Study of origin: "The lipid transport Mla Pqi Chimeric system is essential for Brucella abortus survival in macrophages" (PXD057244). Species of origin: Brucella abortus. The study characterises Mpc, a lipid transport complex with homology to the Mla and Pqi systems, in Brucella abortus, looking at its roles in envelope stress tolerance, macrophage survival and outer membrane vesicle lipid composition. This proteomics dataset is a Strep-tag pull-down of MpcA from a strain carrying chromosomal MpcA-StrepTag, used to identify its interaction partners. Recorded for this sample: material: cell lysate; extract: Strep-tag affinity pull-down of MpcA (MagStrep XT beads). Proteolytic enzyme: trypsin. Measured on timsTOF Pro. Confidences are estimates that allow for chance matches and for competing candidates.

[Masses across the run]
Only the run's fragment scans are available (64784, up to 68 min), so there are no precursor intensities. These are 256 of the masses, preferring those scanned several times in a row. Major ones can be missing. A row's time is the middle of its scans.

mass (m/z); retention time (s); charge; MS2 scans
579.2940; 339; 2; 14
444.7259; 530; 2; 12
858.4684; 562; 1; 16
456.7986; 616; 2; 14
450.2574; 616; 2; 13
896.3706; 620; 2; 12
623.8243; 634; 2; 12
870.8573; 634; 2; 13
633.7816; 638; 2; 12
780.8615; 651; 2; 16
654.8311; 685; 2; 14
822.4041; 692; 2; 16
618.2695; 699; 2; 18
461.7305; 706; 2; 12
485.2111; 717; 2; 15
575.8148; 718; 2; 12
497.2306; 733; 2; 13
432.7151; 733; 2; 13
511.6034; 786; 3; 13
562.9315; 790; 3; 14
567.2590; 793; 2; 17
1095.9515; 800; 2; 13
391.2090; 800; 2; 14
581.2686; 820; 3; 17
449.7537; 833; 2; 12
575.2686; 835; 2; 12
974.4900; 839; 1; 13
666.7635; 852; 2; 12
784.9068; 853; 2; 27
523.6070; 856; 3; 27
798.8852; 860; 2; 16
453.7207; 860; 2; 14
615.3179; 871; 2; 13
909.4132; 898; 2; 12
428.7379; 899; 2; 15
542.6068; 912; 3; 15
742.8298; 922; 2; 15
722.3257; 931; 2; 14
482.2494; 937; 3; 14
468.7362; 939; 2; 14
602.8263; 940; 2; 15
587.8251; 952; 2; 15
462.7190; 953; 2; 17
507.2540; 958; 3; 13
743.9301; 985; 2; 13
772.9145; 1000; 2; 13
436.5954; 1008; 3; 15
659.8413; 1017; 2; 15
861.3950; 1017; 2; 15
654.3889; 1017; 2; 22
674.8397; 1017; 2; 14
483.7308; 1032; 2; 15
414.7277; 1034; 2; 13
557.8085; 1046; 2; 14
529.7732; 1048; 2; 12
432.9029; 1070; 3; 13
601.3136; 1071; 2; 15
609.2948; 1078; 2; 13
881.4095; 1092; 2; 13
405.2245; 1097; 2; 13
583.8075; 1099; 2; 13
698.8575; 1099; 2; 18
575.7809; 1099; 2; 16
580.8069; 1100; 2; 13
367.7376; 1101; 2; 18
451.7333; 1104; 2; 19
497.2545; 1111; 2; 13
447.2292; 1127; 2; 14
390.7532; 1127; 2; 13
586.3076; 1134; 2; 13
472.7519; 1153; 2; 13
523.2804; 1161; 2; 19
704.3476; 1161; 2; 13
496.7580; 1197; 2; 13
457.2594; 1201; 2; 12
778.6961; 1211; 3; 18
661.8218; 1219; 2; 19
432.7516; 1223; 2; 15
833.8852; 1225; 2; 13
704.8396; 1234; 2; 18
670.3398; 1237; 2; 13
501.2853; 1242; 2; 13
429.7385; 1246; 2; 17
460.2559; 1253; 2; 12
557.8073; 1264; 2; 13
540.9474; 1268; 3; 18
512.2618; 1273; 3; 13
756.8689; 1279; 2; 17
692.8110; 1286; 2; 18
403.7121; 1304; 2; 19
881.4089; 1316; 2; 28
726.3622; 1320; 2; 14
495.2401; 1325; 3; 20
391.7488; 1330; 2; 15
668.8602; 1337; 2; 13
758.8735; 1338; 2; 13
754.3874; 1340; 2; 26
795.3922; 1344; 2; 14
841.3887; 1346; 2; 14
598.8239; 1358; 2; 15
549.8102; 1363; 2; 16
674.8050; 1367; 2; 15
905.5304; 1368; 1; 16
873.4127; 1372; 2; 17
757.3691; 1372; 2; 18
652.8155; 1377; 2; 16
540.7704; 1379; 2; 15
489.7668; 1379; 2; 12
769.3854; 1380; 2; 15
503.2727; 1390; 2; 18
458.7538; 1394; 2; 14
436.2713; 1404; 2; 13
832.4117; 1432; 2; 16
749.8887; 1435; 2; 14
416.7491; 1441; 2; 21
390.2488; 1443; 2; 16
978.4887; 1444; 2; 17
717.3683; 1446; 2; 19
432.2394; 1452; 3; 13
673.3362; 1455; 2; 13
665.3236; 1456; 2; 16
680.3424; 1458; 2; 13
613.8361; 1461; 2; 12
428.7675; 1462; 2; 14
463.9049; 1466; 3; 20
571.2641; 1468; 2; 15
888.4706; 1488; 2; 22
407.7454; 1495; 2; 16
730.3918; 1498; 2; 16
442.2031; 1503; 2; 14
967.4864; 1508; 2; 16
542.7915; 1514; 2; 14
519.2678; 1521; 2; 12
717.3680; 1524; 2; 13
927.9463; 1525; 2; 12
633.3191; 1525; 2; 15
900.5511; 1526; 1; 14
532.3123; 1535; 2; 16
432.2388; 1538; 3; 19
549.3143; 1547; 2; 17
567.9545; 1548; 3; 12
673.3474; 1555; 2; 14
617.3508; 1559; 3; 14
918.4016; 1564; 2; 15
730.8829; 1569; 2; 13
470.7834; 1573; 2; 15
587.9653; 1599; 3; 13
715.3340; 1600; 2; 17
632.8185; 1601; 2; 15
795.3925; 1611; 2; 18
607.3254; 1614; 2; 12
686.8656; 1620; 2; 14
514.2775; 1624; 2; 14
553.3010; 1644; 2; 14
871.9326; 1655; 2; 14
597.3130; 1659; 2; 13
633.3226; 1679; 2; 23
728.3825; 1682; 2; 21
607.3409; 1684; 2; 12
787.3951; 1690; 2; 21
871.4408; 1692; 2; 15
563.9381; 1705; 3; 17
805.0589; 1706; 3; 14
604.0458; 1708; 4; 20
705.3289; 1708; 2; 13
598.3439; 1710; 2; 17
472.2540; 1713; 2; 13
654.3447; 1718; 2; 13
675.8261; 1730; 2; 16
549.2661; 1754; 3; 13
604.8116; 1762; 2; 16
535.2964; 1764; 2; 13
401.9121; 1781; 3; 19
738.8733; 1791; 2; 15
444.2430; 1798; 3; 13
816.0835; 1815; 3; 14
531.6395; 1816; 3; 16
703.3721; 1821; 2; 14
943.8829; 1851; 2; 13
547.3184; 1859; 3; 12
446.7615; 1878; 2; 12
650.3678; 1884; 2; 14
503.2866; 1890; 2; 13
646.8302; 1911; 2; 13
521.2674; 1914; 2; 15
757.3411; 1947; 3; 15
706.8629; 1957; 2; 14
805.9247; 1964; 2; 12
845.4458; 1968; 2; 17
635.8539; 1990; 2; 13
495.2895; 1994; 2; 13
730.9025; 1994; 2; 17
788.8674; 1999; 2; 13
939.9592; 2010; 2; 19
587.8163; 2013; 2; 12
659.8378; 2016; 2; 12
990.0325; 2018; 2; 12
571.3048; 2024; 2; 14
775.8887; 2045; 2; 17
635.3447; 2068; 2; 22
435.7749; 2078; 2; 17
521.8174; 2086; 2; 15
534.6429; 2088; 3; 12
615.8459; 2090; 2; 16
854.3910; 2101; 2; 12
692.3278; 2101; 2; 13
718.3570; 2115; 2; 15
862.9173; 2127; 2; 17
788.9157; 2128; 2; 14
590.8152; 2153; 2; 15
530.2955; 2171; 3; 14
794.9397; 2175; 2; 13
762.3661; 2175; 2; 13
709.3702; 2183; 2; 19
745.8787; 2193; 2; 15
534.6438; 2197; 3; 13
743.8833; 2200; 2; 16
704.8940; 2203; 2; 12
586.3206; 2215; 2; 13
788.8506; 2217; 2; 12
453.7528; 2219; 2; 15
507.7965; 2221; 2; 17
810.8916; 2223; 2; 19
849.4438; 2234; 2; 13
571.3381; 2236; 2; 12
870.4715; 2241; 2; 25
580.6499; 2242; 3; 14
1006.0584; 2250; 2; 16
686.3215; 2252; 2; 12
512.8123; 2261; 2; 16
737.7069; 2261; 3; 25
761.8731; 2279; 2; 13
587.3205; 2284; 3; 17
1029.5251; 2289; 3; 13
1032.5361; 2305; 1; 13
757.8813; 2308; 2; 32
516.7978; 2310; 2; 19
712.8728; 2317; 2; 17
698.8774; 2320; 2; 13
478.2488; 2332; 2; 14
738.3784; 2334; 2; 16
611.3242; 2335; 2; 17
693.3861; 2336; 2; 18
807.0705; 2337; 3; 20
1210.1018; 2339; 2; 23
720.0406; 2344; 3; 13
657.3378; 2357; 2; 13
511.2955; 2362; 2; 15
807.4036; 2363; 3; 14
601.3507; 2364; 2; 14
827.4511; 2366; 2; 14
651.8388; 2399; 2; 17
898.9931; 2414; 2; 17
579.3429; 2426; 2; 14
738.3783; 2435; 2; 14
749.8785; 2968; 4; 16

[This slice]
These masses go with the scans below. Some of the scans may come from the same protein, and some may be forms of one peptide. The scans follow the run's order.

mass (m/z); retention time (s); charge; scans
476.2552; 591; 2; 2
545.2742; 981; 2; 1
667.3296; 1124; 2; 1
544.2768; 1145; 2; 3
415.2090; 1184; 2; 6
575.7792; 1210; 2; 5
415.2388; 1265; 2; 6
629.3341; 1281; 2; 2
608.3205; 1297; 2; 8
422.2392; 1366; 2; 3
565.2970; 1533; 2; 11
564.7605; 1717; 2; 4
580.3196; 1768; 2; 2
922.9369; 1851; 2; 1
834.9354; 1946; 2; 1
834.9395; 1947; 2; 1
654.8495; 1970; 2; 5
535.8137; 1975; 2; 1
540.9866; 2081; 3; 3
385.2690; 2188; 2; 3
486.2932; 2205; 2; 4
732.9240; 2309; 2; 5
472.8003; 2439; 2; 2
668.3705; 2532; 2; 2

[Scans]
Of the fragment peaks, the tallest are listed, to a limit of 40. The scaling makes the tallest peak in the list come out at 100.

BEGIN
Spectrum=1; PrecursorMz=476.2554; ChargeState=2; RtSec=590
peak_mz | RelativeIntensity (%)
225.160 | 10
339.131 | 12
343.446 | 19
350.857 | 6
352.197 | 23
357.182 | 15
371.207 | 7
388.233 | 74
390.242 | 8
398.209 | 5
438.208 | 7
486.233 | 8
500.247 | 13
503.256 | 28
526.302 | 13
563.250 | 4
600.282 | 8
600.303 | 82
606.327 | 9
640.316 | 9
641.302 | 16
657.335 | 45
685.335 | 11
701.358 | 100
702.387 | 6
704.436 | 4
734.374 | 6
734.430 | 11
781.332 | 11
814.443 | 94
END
Call: HITPDAAAR
Confidence: 99%
Assigned peaks: 388.233: y4, 503.256: y5, 600.303: y6, 701.358: y7, 814.443: y8, 352.197: b3, 371.207: y4-NH3, 486.233: y5-NH3

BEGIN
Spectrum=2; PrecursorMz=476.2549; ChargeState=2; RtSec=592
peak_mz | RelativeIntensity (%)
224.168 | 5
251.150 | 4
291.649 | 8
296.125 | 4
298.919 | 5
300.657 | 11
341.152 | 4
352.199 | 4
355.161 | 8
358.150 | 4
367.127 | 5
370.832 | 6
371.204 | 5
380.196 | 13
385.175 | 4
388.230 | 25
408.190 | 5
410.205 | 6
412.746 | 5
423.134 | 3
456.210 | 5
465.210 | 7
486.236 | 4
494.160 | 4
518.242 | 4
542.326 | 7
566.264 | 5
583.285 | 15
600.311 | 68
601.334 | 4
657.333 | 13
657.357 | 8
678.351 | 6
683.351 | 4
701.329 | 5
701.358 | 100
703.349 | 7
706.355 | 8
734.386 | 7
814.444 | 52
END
The same precursor as scan 1 and at about the same time. Shared peaks include that scan's b3, y4, y6, y7 and y8.
Call: HITPDAAAR
Confidence: 99%
Assigned peaks: 388.230: y4, 600.311: y6, 300.657: y6++, 701.358: y7, 814.444: y8, 251.150: b2, 352.199: b3, 706.355: b7, 371.204: y4-NH3, 486.236: y5-NH3, 583.285: y6-NH3, 291.649: y6-H2O++, 683.351: y7-H2O, 380.196: b8-H2O++, 355.161: int. PDAA, 385.175: int. TPDA

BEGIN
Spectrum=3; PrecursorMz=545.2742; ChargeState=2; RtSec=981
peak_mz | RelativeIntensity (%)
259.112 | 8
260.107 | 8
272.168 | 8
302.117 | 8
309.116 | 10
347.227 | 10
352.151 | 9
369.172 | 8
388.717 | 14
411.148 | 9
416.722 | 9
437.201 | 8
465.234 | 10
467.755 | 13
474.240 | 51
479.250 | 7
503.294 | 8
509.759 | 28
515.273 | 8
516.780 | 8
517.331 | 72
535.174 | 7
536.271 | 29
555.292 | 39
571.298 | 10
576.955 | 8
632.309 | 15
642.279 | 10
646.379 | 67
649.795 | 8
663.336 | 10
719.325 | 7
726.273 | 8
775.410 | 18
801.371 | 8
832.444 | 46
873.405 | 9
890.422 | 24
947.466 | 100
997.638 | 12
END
Call: AAN[Deamidated]GEEGLTVK
Confidence: 99%
Assigned peaks: 347.227: y3, 517.331: y5, 646.379: y6, 775.410: y7, 832.444: y8, 416.722: y8++, 947.466: y9, 474.240: y9++, 509.759: y10++, 465.234: y9-H2O++, 536.271: precursor-H2O++

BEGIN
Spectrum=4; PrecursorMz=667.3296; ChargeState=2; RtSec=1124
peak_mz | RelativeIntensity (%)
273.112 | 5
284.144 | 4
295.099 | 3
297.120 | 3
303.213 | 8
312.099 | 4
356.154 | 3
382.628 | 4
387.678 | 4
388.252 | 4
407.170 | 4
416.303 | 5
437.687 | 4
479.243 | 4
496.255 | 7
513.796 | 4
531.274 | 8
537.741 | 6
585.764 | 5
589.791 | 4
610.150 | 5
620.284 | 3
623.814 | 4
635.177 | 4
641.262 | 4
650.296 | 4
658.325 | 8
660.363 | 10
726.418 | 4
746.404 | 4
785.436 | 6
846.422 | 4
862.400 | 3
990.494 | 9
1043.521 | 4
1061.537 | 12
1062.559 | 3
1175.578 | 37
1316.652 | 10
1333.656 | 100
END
Call: SANAGSWDEIRK
Confidence: 99%
Assigned peaks: 303.213: y2, 416.303: y3, 660.363: y5, 990.494: y8, 1061.537: y9, 531.274: y9++, 1175.578: y10, 623.814: y11++, 1043.521: y9-H2O, 585.764: b11-NH3++, 658.325: precursor-H2O++, 1333.656: precursor

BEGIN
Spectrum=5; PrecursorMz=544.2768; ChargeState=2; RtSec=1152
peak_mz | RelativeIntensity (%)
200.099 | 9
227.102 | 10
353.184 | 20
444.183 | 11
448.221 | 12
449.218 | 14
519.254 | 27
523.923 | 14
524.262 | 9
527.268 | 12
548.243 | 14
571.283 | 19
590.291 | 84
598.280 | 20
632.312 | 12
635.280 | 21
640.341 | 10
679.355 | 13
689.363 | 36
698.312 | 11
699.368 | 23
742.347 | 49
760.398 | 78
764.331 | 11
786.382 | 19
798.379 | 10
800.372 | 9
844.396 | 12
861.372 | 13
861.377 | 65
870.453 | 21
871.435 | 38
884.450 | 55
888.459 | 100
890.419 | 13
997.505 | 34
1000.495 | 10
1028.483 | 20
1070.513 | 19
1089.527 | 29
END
Call: AQQAVAAWDK
Confidence: 90%
Assigned peaks: 448.221: y3, 519.254: y4, 590.291: y5, 689.363: y6, 760.398: y7, 888.459: y8, 640.341: b7, 870.453: y8-H2O, 871.435: y8-NH3

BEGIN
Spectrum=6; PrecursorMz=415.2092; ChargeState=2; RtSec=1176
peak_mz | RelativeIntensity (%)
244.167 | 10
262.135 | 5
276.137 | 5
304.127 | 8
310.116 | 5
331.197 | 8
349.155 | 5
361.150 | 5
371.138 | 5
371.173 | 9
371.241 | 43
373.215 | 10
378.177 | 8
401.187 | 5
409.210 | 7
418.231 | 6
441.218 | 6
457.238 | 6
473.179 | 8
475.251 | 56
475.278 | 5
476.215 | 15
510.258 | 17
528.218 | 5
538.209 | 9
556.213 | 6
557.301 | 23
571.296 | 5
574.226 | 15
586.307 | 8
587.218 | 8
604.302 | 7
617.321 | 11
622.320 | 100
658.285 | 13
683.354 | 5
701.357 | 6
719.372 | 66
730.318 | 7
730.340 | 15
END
Call: no reliable match

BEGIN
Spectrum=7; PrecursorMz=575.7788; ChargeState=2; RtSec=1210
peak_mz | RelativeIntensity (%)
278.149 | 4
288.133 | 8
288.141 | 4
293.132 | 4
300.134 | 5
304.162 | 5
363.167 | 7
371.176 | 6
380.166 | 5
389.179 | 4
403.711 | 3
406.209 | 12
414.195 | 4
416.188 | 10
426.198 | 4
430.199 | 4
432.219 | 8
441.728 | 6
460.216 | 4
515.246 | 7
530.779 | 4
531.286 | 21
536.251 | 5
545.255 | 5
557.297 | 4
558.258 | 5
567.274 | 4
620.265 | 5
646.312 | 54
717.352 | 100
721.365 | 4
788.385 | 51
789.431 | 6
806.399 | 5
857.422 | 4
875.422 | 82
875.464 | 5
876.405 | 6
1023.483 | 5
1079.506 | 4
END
Call: AGFSAADVQER
Confidence: 99%
Assigned peaks: 304.162: y2, 432.219: y3, 531.286: y4, 646.312: y5, 717.352: y6, 788.385: y7, 875.422: y8, 1079.506: y10, 363.167: b4, 620.265: b7, 857.422: y8-H2O, 416.188: b5-H2O, 414.195: int. ADVQ

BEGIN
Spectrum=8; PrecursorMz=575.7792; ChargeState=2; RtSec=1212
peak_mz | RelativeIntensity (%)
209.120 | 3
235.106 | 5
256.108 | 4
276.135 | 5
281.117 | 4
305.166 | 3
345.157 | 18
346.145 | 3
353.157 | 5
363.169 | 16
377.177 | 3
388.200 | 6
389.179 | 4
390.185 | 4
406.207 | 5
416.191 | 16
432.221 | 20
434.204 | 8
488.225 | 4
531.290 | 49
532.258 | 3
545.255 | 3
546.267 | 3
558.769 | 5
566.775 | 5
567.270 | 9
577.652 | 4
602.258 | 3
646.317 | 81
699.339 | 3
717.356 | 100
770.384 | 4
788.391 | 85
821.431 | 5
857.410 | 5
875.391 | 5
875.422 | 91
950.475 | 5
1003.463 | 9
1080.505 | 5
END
Same precursor as scan 7 and at about the same time. The peaks in common include scan 7's b4, y3, y4, y5, y6, y7 and y8.
Call: AGFSAADVQER
Confidence: 99%
Assigned peaks: 432.221: y3, 531.290: y4, 646.317: y5, 717.356: y6, 788.391: y7, 875.422: y8, 276.135: b3, 363.169: b4, 434.204: b5, 699.339: y6-H2O, 770.384: y7-H2O, 857.410: y8-H2O, 345.157: b4-H2O, 416.191: b5-H2O, 602.258: b7-H2O, 406.207: a5, 566.775: precursor-H2O++, 567.270: precursor-NH3++, 235.106: int. FS

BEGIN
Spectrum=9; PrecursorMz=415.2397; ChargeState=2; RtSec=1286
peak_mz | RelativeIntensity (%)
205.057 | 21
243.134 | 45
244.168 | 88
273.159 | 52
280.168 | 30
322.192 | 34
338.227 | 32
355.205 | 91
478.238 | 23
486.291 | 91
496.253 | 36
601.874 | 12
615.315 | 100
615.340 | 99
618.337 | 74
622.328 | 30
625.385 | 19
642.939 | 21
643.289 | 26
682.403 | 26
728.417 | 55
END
Call: TLELEPK
Confidence: 99%
Assigned peaks: 244.168: y2, 486.291: y4, 615.340: y5, 728.417: y6

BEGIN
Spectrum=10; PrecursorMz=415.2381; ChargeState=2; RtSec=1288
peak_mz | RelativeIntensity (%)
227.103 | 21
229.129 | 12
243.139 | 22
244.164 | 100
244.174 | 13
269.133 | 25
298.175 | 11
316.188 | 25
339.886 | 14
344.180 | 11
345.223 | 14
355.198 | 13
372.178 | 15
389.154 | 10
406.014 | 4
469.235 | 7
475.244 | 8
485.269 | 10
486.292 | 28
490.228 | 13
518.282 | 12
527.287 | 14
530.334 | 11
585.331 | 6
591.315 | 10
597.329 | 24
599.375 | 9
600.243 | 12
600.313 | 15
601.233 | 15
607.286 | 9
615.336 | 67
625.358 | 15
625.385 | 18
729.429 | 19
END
Same precursor as scan 9 and at about the same time. Recurring here: scan 9's y2, y4 and y5.
Call: TLELEPK
Confidence: 90%
Assigned peaks: 244.164: y2, 486.292: y4, 615.336: y5, 344.180: b3, 355.198: y3-H2O, 597.329: y5-H2O, 316.188: a3, 227.103: int. EP, 372.178: int. ELE

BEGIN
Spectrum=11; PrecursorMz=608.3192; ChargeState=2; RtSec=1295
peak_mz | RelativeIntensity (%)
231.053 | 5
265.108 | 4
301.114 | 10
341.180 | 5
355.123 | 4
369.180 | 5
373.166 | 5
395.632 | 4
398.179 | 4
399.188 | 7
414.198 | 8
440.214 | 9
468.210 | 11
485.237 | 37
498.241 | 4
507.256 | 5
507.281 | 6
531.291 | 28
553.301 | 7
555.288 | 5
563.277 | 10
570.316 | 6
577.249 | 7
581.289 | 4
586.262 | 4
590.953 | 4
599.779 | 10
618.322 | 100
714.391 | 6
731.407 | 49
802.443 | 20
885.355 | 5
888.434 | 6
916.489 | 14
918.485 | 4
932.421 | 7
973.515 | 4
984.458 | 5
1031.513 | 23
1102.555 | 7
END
Call: LADNAISGEVAR
Confidence: 99%
Assigned peaks: 531.291: y5, 618.322: y6, 731.407: y7, 802.443: y8, 916.489: y9, 1031.513: y10, 1102.555: y11, 414.198: b4, 485.237: b5, 507.256: y10-H2O++, 468.210: b5-NH3, 581.289: b6-NH3, 301.114: int. ADN

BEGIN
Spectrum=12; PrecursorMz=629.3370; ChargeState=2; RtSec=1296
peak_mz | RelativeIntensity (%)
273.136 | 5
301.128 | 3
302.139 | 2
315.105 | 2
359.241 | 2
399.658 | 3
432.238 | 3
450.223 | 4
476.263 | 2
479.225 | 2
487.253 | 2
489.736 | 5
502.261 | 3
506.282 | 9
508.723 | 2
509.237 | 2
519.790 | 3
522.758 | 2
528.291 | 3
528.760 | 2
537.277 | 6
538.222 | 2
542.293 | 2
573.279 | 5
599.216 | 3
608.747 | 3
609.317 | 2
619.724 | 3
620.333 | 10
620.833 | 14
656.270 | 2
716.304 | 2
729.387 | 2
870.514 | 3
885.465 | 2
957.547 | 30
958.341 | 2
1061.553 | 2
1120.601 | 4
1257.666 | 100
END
Call: HYSGINQVIAR
Confidence: 99%
Assigned peaks: 359.241: y3, 870.514: y8, 957.547: y9, 1120.601: y10, 301.128: b2, 450.223: b8++, 542.293: b10++, 273.136: a2, 620.333: precursor-H2O++, 620.833: precursor-NH3++, 1257.666: precursor

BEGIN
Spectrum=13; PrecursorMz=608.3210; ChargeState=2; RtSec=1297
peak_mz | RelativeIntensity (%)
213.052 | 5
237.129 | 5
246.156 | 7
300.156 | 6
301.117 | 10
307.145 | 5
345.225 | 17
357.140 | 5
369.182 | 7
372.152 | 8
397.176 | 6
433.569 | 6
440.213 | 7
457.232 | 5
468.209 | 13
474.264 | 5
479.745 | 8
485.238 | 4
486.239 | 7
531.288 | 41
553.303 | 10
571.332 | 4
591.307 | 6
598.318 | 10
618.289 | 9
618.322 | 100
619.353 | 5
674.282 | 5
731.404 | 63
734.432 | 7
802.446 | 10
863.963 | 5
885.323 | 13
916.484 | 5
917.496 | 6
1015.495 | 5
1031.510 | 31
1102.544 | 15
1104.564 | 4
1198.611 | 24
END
The same precursor as scan 11 and at about the same time. Recurring here: that scan's b5, y5, y6, y7, y8, y9, y10 and y11.
Call: LADNAISGEVAR
Confidence: 99%
Assigned peaks: 246.156: y2, 345.225: y3, 474.264: y4, 531.288: y5, 618.322: y6, 731.404: y7, 802.446: y8, 916.484: y9, 1031.510: y10, 1102.544: y11, 300.156: b3, 485.238: b5, 598.318: b6, 397.176: b4-NH3, 468.209: b5-NH3, 372.152: int. ADNA

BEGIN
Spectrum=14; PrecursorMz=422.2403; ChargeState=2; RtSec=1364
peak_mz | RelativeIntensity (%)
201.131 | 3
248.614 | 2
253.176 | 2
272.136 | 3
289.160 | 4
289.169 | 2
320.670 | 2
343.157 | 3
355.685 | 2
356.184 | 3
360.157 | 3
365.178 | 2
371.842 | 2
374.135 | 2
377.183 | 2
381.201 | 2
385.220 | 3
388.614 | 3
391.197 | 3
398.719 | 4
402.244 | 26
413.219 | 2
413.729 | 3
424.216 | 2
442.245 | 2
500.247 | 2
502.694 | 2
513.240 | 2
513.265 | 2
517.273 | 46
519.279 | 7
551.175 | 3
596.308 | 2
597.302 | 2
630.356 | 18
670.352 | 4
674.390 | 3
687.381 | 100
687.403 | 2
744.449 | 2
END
Call: GVGIDINR
Confidence: 99%
Assigned peaks: 289.160: y2, 402.244: y3, 517.273: y4, 630.356: y5, 687.381: y6, 272.136: y2-NH3, 385.220: y3-NH3, 500.247: y4-NH3, 670.352: y6-NH3, 424.216: b5-H2O, 413.729: precursor-NH3++

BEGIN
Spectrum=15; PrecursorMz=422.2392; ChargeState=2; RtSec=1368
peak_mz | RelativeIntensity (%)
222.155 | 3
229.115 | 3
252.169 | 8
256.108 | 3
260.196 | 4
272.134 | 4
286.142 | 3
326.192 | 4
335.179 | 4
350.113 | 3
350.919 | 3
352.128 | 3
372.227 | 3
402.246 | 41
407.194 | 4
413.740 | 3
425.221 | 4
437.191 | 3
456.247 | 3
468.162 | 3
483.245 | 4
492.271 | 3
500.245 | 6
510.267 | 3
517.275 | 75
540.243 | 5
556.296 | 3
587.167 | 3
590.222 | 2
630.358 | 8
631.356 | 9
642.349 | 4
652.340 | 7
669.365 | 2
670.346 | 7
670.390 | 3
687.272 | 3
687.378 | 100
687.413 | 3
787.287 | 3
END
Same precursor as scan 14 and at about the same time. Shared peaks include that scan's y3, y4, y5 and y6.
Call: GVGIDINR
Confidence: 99%
Assigned peaks: 402.246: y3, 517.275: y4, 630.358: y5, 687.378: y6, 669.365: b7, 272.134: y2-NH3, 500.245: y4-NH3, 670.346: y6-NH3, 286.142: int. GID, 456.247: int. IDIN

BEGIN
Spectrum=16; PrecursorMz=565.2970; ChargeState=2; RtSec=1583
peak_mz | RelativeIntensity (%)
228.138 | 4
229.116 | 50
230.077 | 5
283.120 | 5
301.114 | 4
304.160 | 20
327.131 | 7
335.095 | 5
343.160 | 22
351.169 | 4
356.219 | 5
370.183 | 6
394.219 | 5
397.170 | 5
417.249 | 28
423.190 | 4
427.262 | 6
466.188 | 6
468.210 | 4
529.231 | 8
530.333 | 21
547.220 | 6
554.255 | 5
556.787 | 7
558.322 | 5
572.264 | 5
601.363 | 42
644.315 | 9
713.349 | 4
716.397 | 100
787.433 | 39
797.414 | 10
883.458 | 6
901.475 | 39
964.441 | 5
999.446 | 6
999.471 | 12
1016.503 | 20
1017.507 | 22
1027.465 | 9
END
Call: LDNADALIER
Confidence: 99%
Assigned peaks: 304.160: y2, 417.249: y3, 530.333: y4, 601.363: y5, 716.397: y6, 787.433: y7, 394.219: y7++, 901.475: y8, 1016.503: y9, 229.116: b2, 343.160: b3, 529.231: b5, 713.349: b7, 883.458: y8-H2O, 999.471: y9-NH3, 397.170: b4-NH3, 556.787: precursor-NH3++, 230.077: int. DN, 301.114: int. DNA, 356.219: int. LIE, 1017.507: y9 iso1

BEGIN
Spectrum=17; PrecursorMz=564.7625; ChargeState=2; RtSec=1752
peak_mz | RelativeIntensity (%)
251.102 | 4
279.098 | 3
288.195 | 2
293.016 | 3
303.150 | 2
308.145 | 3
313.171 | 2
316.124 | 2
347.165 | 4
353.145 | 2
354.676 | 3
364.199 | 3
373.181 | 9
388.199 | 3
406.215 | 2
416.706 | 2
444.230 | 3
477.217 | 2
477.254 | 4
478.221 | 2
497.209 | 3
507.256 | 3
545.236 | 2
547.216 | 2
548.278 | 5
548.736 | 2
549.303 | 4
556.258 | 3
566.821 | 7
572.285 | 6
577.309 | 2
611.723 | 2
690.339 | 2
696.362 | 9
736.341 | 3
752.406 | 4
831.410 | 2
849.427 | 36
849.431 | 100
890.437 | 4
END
Call: none found

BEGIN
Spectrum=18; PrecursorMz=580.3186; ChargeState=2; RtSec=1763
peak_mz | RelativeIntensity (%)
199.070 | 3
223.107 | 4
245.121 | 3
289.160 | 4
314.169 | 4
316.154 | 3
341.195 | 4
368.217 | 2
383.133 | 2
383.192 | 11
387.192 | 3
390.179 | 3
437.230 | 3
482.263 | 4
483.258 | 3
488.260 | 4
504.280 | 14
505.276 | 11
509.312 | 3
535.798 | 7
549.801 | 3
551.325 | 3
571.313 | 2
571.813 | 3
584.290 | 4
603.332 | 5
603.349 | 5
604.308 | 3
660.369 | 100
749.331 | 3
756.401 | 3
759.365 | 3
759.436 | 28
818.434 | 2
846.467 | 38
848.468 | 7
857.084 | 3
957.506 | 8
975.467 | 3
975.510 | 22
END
Call: ALESVGVLESR
Confidence: 99%
Assigned peaks: 504.280: y4, 603.349: y5, 660.369: y6, 759.436: y7, 846.467: y8, 975.510: y9, 488.260: y9++, 314.169: b3, 245.121: y2-NH3, 957.506: y9-H2O, 535.798: y10-H2O++, 383.192: b4-H2O, 482.263: b5-H2O, 571.313: precursor-H2O++, 571.813: precursor-NH3++

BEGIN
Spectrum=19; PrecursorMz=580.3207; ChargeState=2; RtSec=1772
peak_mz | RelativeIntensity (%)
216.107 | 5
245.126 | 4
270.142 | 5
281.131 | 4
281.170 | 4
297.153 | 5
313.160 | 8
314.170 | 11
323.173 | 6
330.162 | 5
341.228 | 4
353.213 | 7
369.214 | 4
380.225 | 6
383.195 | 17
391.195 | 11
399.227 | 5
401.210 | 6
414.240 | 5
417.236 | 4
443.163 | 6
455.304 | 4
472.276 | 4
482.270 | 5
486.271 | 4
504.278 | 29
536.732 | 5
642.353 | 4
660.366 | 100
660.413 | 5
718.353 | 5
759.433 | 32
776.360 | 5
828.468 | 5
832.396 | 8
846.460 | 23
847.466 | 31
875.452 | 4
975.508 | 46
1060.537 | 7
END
The same precursor as scan 18 and at about the same time. Recurring here: that scan's b3, y4, y6, y7, y8 and y9.
Call: ALESVGVLESR
Confidence: 99%
Assigned peaks: 391.195: y3, 504.278: y4, 660.366: y6, 759.433: y7, 380.225: y7++, 846.460: y8, 975.508: y9, 314.170: b3, 401.210: b4, 245.126: y2-NH3, 486.271: y4-H2O, 642.353: y6-H2O, 828.468: y8-H2O, 383.195: b4-H2O, 482.270: b5-H2O

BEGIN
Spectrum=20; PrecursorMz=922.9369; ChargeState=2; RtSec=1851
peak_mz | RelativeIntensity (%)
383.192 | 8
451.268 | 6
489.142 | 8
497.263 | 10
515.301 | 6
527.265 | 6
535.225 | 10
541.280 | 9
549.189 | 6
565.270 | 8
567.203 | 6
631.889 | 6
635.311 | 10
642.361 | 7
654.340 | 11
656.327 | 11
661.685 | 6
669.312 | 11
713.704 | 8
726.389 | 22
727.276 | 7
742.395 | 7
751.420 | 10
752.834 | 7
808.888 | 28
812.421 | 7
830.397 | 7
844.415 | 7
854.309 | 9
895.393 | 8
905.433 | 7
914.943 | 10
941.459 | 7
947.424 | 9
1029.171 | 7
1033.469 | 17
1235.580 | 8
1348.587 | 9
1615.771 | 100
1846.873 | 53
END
Call: TGAPGIDISSGVEC[Carbamidomethyl]APGEK
Confidence: 60%
Assigned peaks: 1033.469: y10, 1348.587: y13, 1615.771: y16, 812.421: b9, 383.192: int. PGID

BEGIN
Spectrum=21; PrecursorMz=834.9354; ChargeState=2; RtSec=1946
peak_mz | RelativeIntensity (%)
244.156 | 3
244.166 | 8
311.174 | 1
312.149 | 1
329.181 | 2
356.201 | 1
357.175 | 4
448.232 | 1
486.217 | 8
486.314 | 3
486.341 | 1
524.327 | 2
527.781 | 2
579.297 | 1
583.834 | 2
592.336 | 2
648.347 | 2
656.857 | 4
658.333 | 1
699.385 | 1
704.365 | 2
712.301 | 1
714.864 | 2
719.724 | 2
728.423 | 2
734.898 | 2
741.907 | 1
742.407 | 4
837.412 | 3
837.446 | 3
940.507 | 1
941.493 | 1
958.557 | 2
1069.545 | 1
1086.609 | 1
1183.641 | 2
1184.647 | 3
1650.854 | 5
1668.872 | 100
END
Call: DAGLEPEKTLELEPK
Confidence: 99%
Assigned peaks: 244.166: y2, 728.423: y6, 1086.609: y9, 1183.641: y10, 592.336: y10++, 656.857: y11++, 741.907: y13++, 357.175: b4, 486.217: b5, 712.301: b7, 527.781: b10++, 648.347: y11-NH3++, 704.365: b13-H2O++, 329.181: a4, 1668.872: precursor, 1184.647: y10 iso1

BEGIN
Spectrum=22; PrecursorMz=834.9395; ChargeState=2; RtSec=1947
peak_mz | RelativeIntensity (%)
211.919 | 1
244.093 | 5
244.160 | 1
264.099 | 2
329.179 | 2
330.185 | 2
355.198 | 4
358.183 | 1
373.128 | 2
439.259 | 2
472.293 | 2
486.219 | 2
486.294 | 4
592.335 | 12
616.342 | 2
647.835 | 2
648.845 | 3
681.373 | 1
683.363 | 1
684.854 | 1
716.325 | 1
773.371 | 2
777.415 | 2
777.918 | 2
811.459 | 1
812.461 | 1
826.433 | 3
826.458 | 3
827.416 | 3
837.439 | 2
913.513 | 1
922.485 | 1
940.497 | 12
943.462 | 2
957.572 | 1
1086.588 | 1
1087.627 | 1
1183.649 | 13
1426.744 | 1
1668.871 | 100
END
Same precursor as scan 21 and at about the same time. Recurring here: scan 21's b5, y9, y10 and y10++.
Call: DAGLEPEKTLELEPK
Confidence: 99%
Assigned peaks: 486.294: y4, 957.572: y8, 1086.588: y9, 1183.649: y10, 592.335: y10++, 777.415: y14++, 244.093: b3, 486.219: b5, 648.845: b12++, 355.198: y3-H2O, 811.459: y7-H2O, 647.835: y11-H2O++, 826.433: precursor-NH3++, 1668.871: precursor, 777.918: y14++ iso1, 812.461: y7-H2O iso1

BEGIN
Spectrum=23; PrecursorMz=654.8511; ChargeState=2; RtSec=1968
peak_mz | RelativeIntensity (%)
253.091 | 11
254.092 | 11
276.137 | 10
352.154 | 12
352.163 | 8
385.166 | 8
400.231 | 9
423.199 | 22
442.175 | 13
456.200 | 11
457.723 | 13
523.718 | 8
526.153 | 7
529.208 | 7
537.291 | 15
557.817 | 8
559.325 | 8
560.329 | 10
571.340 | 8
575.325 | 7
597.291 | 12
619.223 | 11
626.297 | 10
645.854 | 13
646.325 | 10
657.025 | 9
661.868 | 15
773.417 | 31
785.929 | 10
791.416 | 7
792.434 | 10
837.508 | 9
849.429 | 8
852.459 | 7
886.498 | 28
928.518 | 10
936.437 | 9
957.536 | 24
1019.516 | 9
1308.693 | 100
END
Call: DHVAIVDAIEAR
Confidence: 90%
Assigned peaks: 559.325: y5, 773.417: y7, 886.498: y8, 957.536: y9, 253.091: b2, 352.163: b3, 423.199: b4, 1308.693: precursor

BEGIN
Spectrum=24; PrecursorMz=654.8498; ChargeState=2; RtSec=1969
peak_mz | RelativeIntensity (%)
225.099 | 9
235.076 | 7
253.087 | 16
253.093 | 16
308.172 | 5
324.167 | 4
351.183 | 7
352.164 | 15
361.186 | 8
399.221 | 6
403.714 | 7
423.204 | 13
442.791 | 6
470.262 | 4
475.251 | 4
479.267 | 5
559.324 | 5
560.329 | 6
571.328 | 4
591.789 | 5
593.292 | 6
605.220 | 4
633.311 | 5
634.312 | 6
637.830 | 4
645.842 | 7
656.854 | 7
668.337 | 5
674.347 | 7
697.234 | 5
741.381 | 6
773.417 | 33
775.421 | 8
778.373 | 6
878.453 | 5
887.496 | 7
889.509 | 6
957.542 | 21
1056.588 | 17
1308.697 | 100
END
Same precursor as scan 23 and at about the same time. Recurring here: that scan's b2, b3, b4, y5, y7 and y9.
Call: DHVAIVDAIEAR
Confidence: 99%
Assigned peaks: 559.324: y5, 674.347: y6, 773.417: y7, 957.542: y9, 479.267: y9++, 1056.588: y10, 253.093: b2, 352.164: b3, 423.204: b4, 470.262: y9-H2O++, 225.099: a2, 324.167: a3, 645.842: precursor-H2O++, 1308.697: precursor, 308.172: int. HVA

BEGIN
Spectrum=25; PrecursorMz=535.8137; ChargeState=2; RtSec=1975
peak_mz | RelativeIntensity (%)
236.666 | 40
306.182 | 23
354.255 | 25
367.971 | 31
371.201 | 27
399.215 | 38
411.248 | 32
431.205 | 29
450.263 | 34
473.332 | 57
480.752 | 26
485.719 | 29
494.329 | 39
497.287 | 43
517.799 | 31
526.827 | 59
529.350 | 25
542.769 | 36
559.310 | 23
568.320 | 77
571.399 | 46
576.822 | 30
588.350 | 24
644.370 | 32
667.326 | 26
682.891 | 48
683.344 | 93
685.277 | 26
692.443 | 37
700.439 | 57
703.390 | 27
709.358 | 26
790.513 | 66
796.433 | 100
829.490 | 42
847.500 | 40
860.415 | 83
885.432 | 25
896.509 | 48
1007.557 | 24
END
Call: QIEEVIAIR
Confidence: 85%
Assigned peaks: 236.666: y4++, 571.399: y5, 700.439: y6, 829.490: y7, 896.509: b8

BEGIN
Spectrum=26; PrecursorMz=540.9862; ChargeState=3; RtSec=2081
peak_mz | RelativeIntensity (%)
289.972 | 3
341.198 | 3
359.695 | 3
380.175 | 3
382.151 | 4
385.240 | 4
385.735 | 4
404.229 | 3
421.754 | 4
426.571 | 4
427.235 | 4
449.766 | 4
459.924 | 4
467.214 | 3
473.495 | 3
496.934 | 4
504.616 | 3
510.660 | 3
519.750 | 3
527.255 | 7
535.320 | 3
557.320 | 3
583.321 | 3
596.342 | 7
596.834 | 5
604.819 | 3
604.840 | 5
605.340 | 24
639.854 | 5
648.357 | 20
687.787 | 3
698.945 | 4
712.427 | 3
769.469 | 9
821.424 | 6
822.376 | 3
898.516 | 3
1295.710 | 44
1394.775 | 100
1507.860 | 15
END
Call: LLVSPNVEPEVIRR
Confidence: 90%
Assigned peaks: 769.469: y6, 385.240: y6++, 898.516: y7, 604.840: y10++, 1295.710: y11, 648.357: y11++, 1394.775: y12, 1507.860: y13

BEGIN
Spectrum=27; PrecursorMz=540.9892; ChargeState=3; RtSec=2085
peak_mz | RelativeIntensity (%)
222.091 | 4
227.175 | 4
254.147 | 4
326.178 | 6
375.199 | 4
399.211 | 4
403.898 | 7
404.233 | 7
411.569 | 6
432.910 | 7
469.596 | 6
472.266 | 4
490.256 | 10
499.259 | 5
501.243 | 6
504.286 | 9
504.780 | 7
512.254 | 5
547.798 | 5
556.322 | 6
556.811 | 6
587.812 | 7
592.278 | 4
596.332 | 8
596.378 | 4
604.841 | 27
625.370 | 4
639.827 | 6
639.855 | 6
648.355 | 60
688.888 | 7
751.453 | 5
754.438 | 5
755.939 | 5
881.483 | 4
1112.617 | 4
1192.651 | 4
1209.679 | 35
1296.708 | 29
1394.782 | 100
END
Same precursor as scan 26 and at about the same time. Recurring here: that scan's y10++, y11++ and y12.
Call: LLVSPNVEPEVIRR
Confidence: 90%
Assigned peaks: 556.322: y9++, 604.841: y10++, 648.355: y11++, 1394.782: y12, 754.438: y13++, 227.175: b2, 751.453: y6-H2O, 881.483: y7-NH3, 547.798: y9-NH3++, 596.332: y10-NH3++, 639.855: y11-NH3++, 688.888: y12-H2O++

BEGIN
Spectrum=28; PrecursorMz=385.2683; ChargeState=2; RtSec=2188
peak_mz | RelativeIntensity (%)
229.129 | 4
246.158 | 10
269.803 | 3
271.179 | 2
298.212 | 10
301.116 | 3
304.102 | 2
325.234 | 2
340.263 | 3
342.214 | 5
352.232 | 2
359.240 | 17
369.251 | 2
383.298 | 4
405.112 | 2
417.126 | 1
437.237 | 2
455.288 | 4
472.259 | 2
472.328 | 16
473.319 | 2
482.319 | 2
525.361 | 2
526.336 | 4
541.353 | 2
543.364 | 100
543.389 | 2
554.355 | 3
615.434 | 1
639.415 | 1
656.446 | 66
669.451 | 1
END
Call: ILALLAR
Confidence: 75%
Could also be: LLALLAR 20%
These differ only by I and L, which have the same mass.
Assigned peaks, assuming the first: 246.158: y2, 359.240: y3, 472.328: y4, 543.364: y5, 656.446: y6, 298.212: b3, 229.129: y2-NH3, 342.214: y3-NH3, 526.336: y5-NH3, 639.415: y6-NH3, 369.251: int. ALLA

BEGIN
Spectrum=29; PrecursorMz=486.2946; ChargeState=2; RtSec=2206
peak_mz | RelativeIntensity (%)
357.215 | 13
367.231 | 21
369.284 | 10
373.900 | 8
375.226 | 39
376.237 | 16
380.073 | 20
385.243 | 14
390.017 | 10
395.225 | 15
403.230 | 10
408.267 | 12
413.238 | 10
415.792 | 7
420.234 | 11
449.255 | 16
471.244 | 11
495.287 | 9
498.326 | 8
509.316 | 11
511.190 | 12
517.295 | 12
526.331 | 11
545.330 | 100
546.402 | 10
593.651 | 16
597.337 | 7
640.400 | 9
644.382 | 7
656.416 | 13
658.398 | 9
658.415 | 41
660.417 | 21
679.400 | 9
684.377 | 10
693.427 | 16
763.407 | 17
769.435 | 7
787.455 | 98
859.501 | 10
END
Call: ALEIGLIDK
Confidence: 99%
Assigned peaks: 375.226: y3, 545.330: y5, 658.415: y6, 787.455: y7, 357.215: y3-H2O, 640.400: y6-H2O, 769.435: y7-H2O, 413.238: int. LEIG

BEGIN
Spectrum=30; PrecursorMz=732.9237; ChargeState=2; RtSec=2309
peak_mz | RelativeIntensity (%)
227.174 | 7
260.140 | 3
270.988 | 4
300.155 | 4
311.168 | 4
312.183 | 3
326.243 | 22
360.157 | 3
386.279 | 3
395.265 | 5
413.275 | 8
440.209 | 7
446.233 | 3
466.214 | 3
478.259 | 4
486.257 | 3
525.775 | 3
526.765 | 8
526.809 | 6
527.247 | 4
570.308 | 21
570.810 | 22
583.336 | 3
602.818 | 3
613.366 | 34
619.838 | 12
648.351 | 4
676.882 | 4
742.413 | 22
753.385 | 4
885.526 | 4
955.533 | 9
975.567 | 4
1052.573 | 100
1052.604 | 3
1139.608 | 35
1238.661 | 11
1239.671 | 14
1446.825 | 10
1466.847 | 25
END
Against scan 26, this peptide measures about 156.10 Da lighter. Moved by the same mass, divided by the ion's charge: scan 26's y6 to 613.366 (y5 here), y7 to 742.413 (y6 here), y11 to 1139.608 (y10 here), y11++ to 570.308 (y10++ here), y12 to 1238.661 (y11 here).
Call: LLVSPNVEPEVIR
Confidence: 99%
Assigned peaks: 613.366: y5, 742.413: y6, 955.533: y8, 478.259: y8++, 1052.573: y9, 1139.608: y10, 570.308: y10++, 1238.661: y11, 619.838: y11++, 227.174: b2, 326.243: b3, 413.275: b4, 395.265: b4-H2O, 311.168: int. PNV, 570.810: y10++ iso1, 1239.671: y11 iso1

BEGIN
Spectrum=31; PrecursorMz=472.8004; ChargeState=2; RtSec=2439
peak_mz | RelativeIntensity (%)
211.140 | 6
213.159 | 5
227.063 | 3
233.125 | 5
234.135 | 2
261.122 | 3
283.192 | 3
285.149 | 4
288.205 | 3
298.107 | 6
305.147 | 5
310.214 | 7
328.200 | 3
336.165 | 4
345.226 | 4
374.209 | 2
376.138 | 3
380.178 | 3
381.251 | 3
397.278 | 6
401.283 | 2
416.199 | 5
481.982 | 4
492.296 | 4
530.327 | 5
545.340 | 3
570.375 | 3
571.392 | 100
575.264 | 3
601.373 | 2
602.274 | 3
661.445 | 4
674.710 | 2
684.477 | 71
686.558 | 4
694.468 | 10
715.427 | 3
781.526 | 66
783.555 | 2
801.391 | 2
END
Call: YPLVAILR
Confidence: 99%
Assigned peaks: 288.205: y2, 401.283: y3, 571.392: y5, 684.477: y6, 781.526: y7, 261.122: b2, 374.209: b3, 233.125: a2, 213.159: int. LV, 310.214: int. PLV, 381.251: int. PLVA, 397.278: int. LVAI

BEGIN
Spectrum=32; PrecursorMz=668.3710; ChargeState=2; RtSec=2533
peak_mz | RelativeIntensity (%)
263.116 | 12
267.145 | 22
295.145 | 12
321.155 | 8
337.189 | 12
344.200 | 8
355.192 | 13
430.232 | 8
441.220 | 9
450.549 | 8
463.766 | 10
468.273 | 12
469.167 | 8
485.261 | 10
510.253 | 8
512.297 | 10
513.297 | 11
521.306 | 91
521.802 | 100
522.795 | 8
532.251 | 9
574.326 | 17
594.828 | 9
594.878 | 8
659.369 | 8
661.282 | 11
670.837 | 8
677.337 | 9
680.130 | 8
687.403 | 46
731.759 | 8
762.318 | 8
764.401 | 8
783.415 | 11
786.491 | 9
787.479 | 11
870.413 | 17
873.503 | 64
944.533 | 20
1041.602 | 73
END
Call: FFPASVLGAEGIK
Confidence: 99%
Assigned peaks: 574.326: y6, 687.403: y7, 344.200: y7++, 873.503: y9, 944.533: y10, 1041.602: y11, 521.306: y11++, 594.828: y12++, 295.145: b2, 463.766: y10-H2O++, 512.297: y11-H2O++, 532.251: b5-H2O, 267.145: a2, 659.369: precursor-H2O++

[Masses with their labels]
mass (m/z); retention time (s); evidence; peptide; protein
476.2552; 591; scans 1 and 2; HITPDAAAR; trpF
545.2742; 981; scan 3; AAN[Deamidated]GEEGLTVK; Transcriptional regulator, ArsR family (Q57C58)
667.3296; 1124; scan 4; SANAGSWDEIRK; Transcriptional regulator, ArsR family (Q57C58)
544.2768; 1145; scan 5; AQQAVAAWDK; 2-dehydro-3-deoxyphosphogalactonate aldolase, hypothetical (Q579F5)
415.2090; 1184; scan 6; no label; -
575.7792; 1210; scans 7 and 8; AGFSAADVQER; 2-dehydro-3-deoxyphosphogalactonate aldolase, hypothetical (Q579F5)
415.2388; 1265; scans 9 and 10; TLELEPK; Transcriptional regulator, ArsR family (Q57C58)
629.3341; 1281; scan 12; HYSGINQVIAR; Transcriptional regulator, GntR family (Q577J9)
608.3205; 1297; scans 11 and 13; LADNAISGEVAR; Transcriptional regulator, ArsR family (Q57C58)
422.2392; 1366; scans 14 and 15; GVGIDINR; Transcriptional regulator, ArsR family (Q57C58)
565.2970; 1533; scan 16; LDNADALIER; Transcriptional regulator, ArsR family (Q57C58)
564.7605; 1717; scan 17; no label; -
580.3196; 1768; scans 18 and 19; ALESVGVLESR; Transcriptional regulator, GntR family (Q577J9)
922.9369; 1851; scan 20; TGAPGIDISSGVEC[Carbamidomethyl]APGEK (uncertain); trpF, if the peptide is right
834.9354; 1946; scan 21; DAGLEPEKTLELEPK; Transcriptional regulator, ArsR family (Q57C58)
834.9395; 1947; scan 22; DAGLEPEKTLELEPK; Transcriptional regulator, ArsR family (Q57C58)
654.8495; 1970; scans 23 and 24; DHVAIVDAIEAR; Transcriptional regulator, GntR family (Q577J9)
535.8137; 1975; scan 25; QIEEVIAIR; Transcriptional regulator, GntR family (Q577J9)
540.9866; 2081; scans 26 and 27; LLVSPNVEPEVIRR; 2-dehydro-3-deoxyphosphogalactonate aldolase, hypothetical (Q579F5)
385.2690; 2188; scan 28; ILALLAR (I or L uncertain); Transcriptional regulator, ArsR family (Q57C58)
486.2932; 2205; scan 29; ALEIGLIDK; Transcriptional regulator, GntR family (Q577J9)
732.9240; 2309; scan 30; LLVSPNVEPEVIR; 2-dehydro-3-deoxyphosphogalactonate aldolase, hypothetical (Q579F5)
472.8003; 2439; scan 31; YPLVAILR; 2-dehydro-3-deoxyphosphogalactonate aldolase, hypothetical (Q579F5)
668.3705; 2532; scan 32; FFPASVLGAEGIK; 2-dehydro-3-deoxyphosphogalactonate aldolase, hypothetical (Q579F5)

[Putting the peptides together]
- Scans 3, 4, 9, 10, 11, 13, 14, 15, 16, 21, 22 and 28: 8 peptides of Transcriptional regulator, ArsR family (BruAb1_1446, Q57C58). These scans cover residues 26-32, 77-88, 94-103, 124-135, 180-187 and 289-314 of its 341 residues.
- Scans 5, 7, 8, 26, 27, 30, 31 and 32: 6 peptides of 2-dehydro-3-deoxyphosphogalactonate aldolase, hypothetical (BruAb2_0295, Q579F5). These scans cover residues 12-19, 88-101, 132-144 and 187-207 of its 210 residues.
- Scans 12, 18, 19, 23, 24, 25 and 29: 5 peptides of Transcriptional regulator, GntR family (BruAb2_0791, Q577J9). These scans cover residues 60-70, 99-107, 109-117, 198-209 and 221-231 of its 242 residues.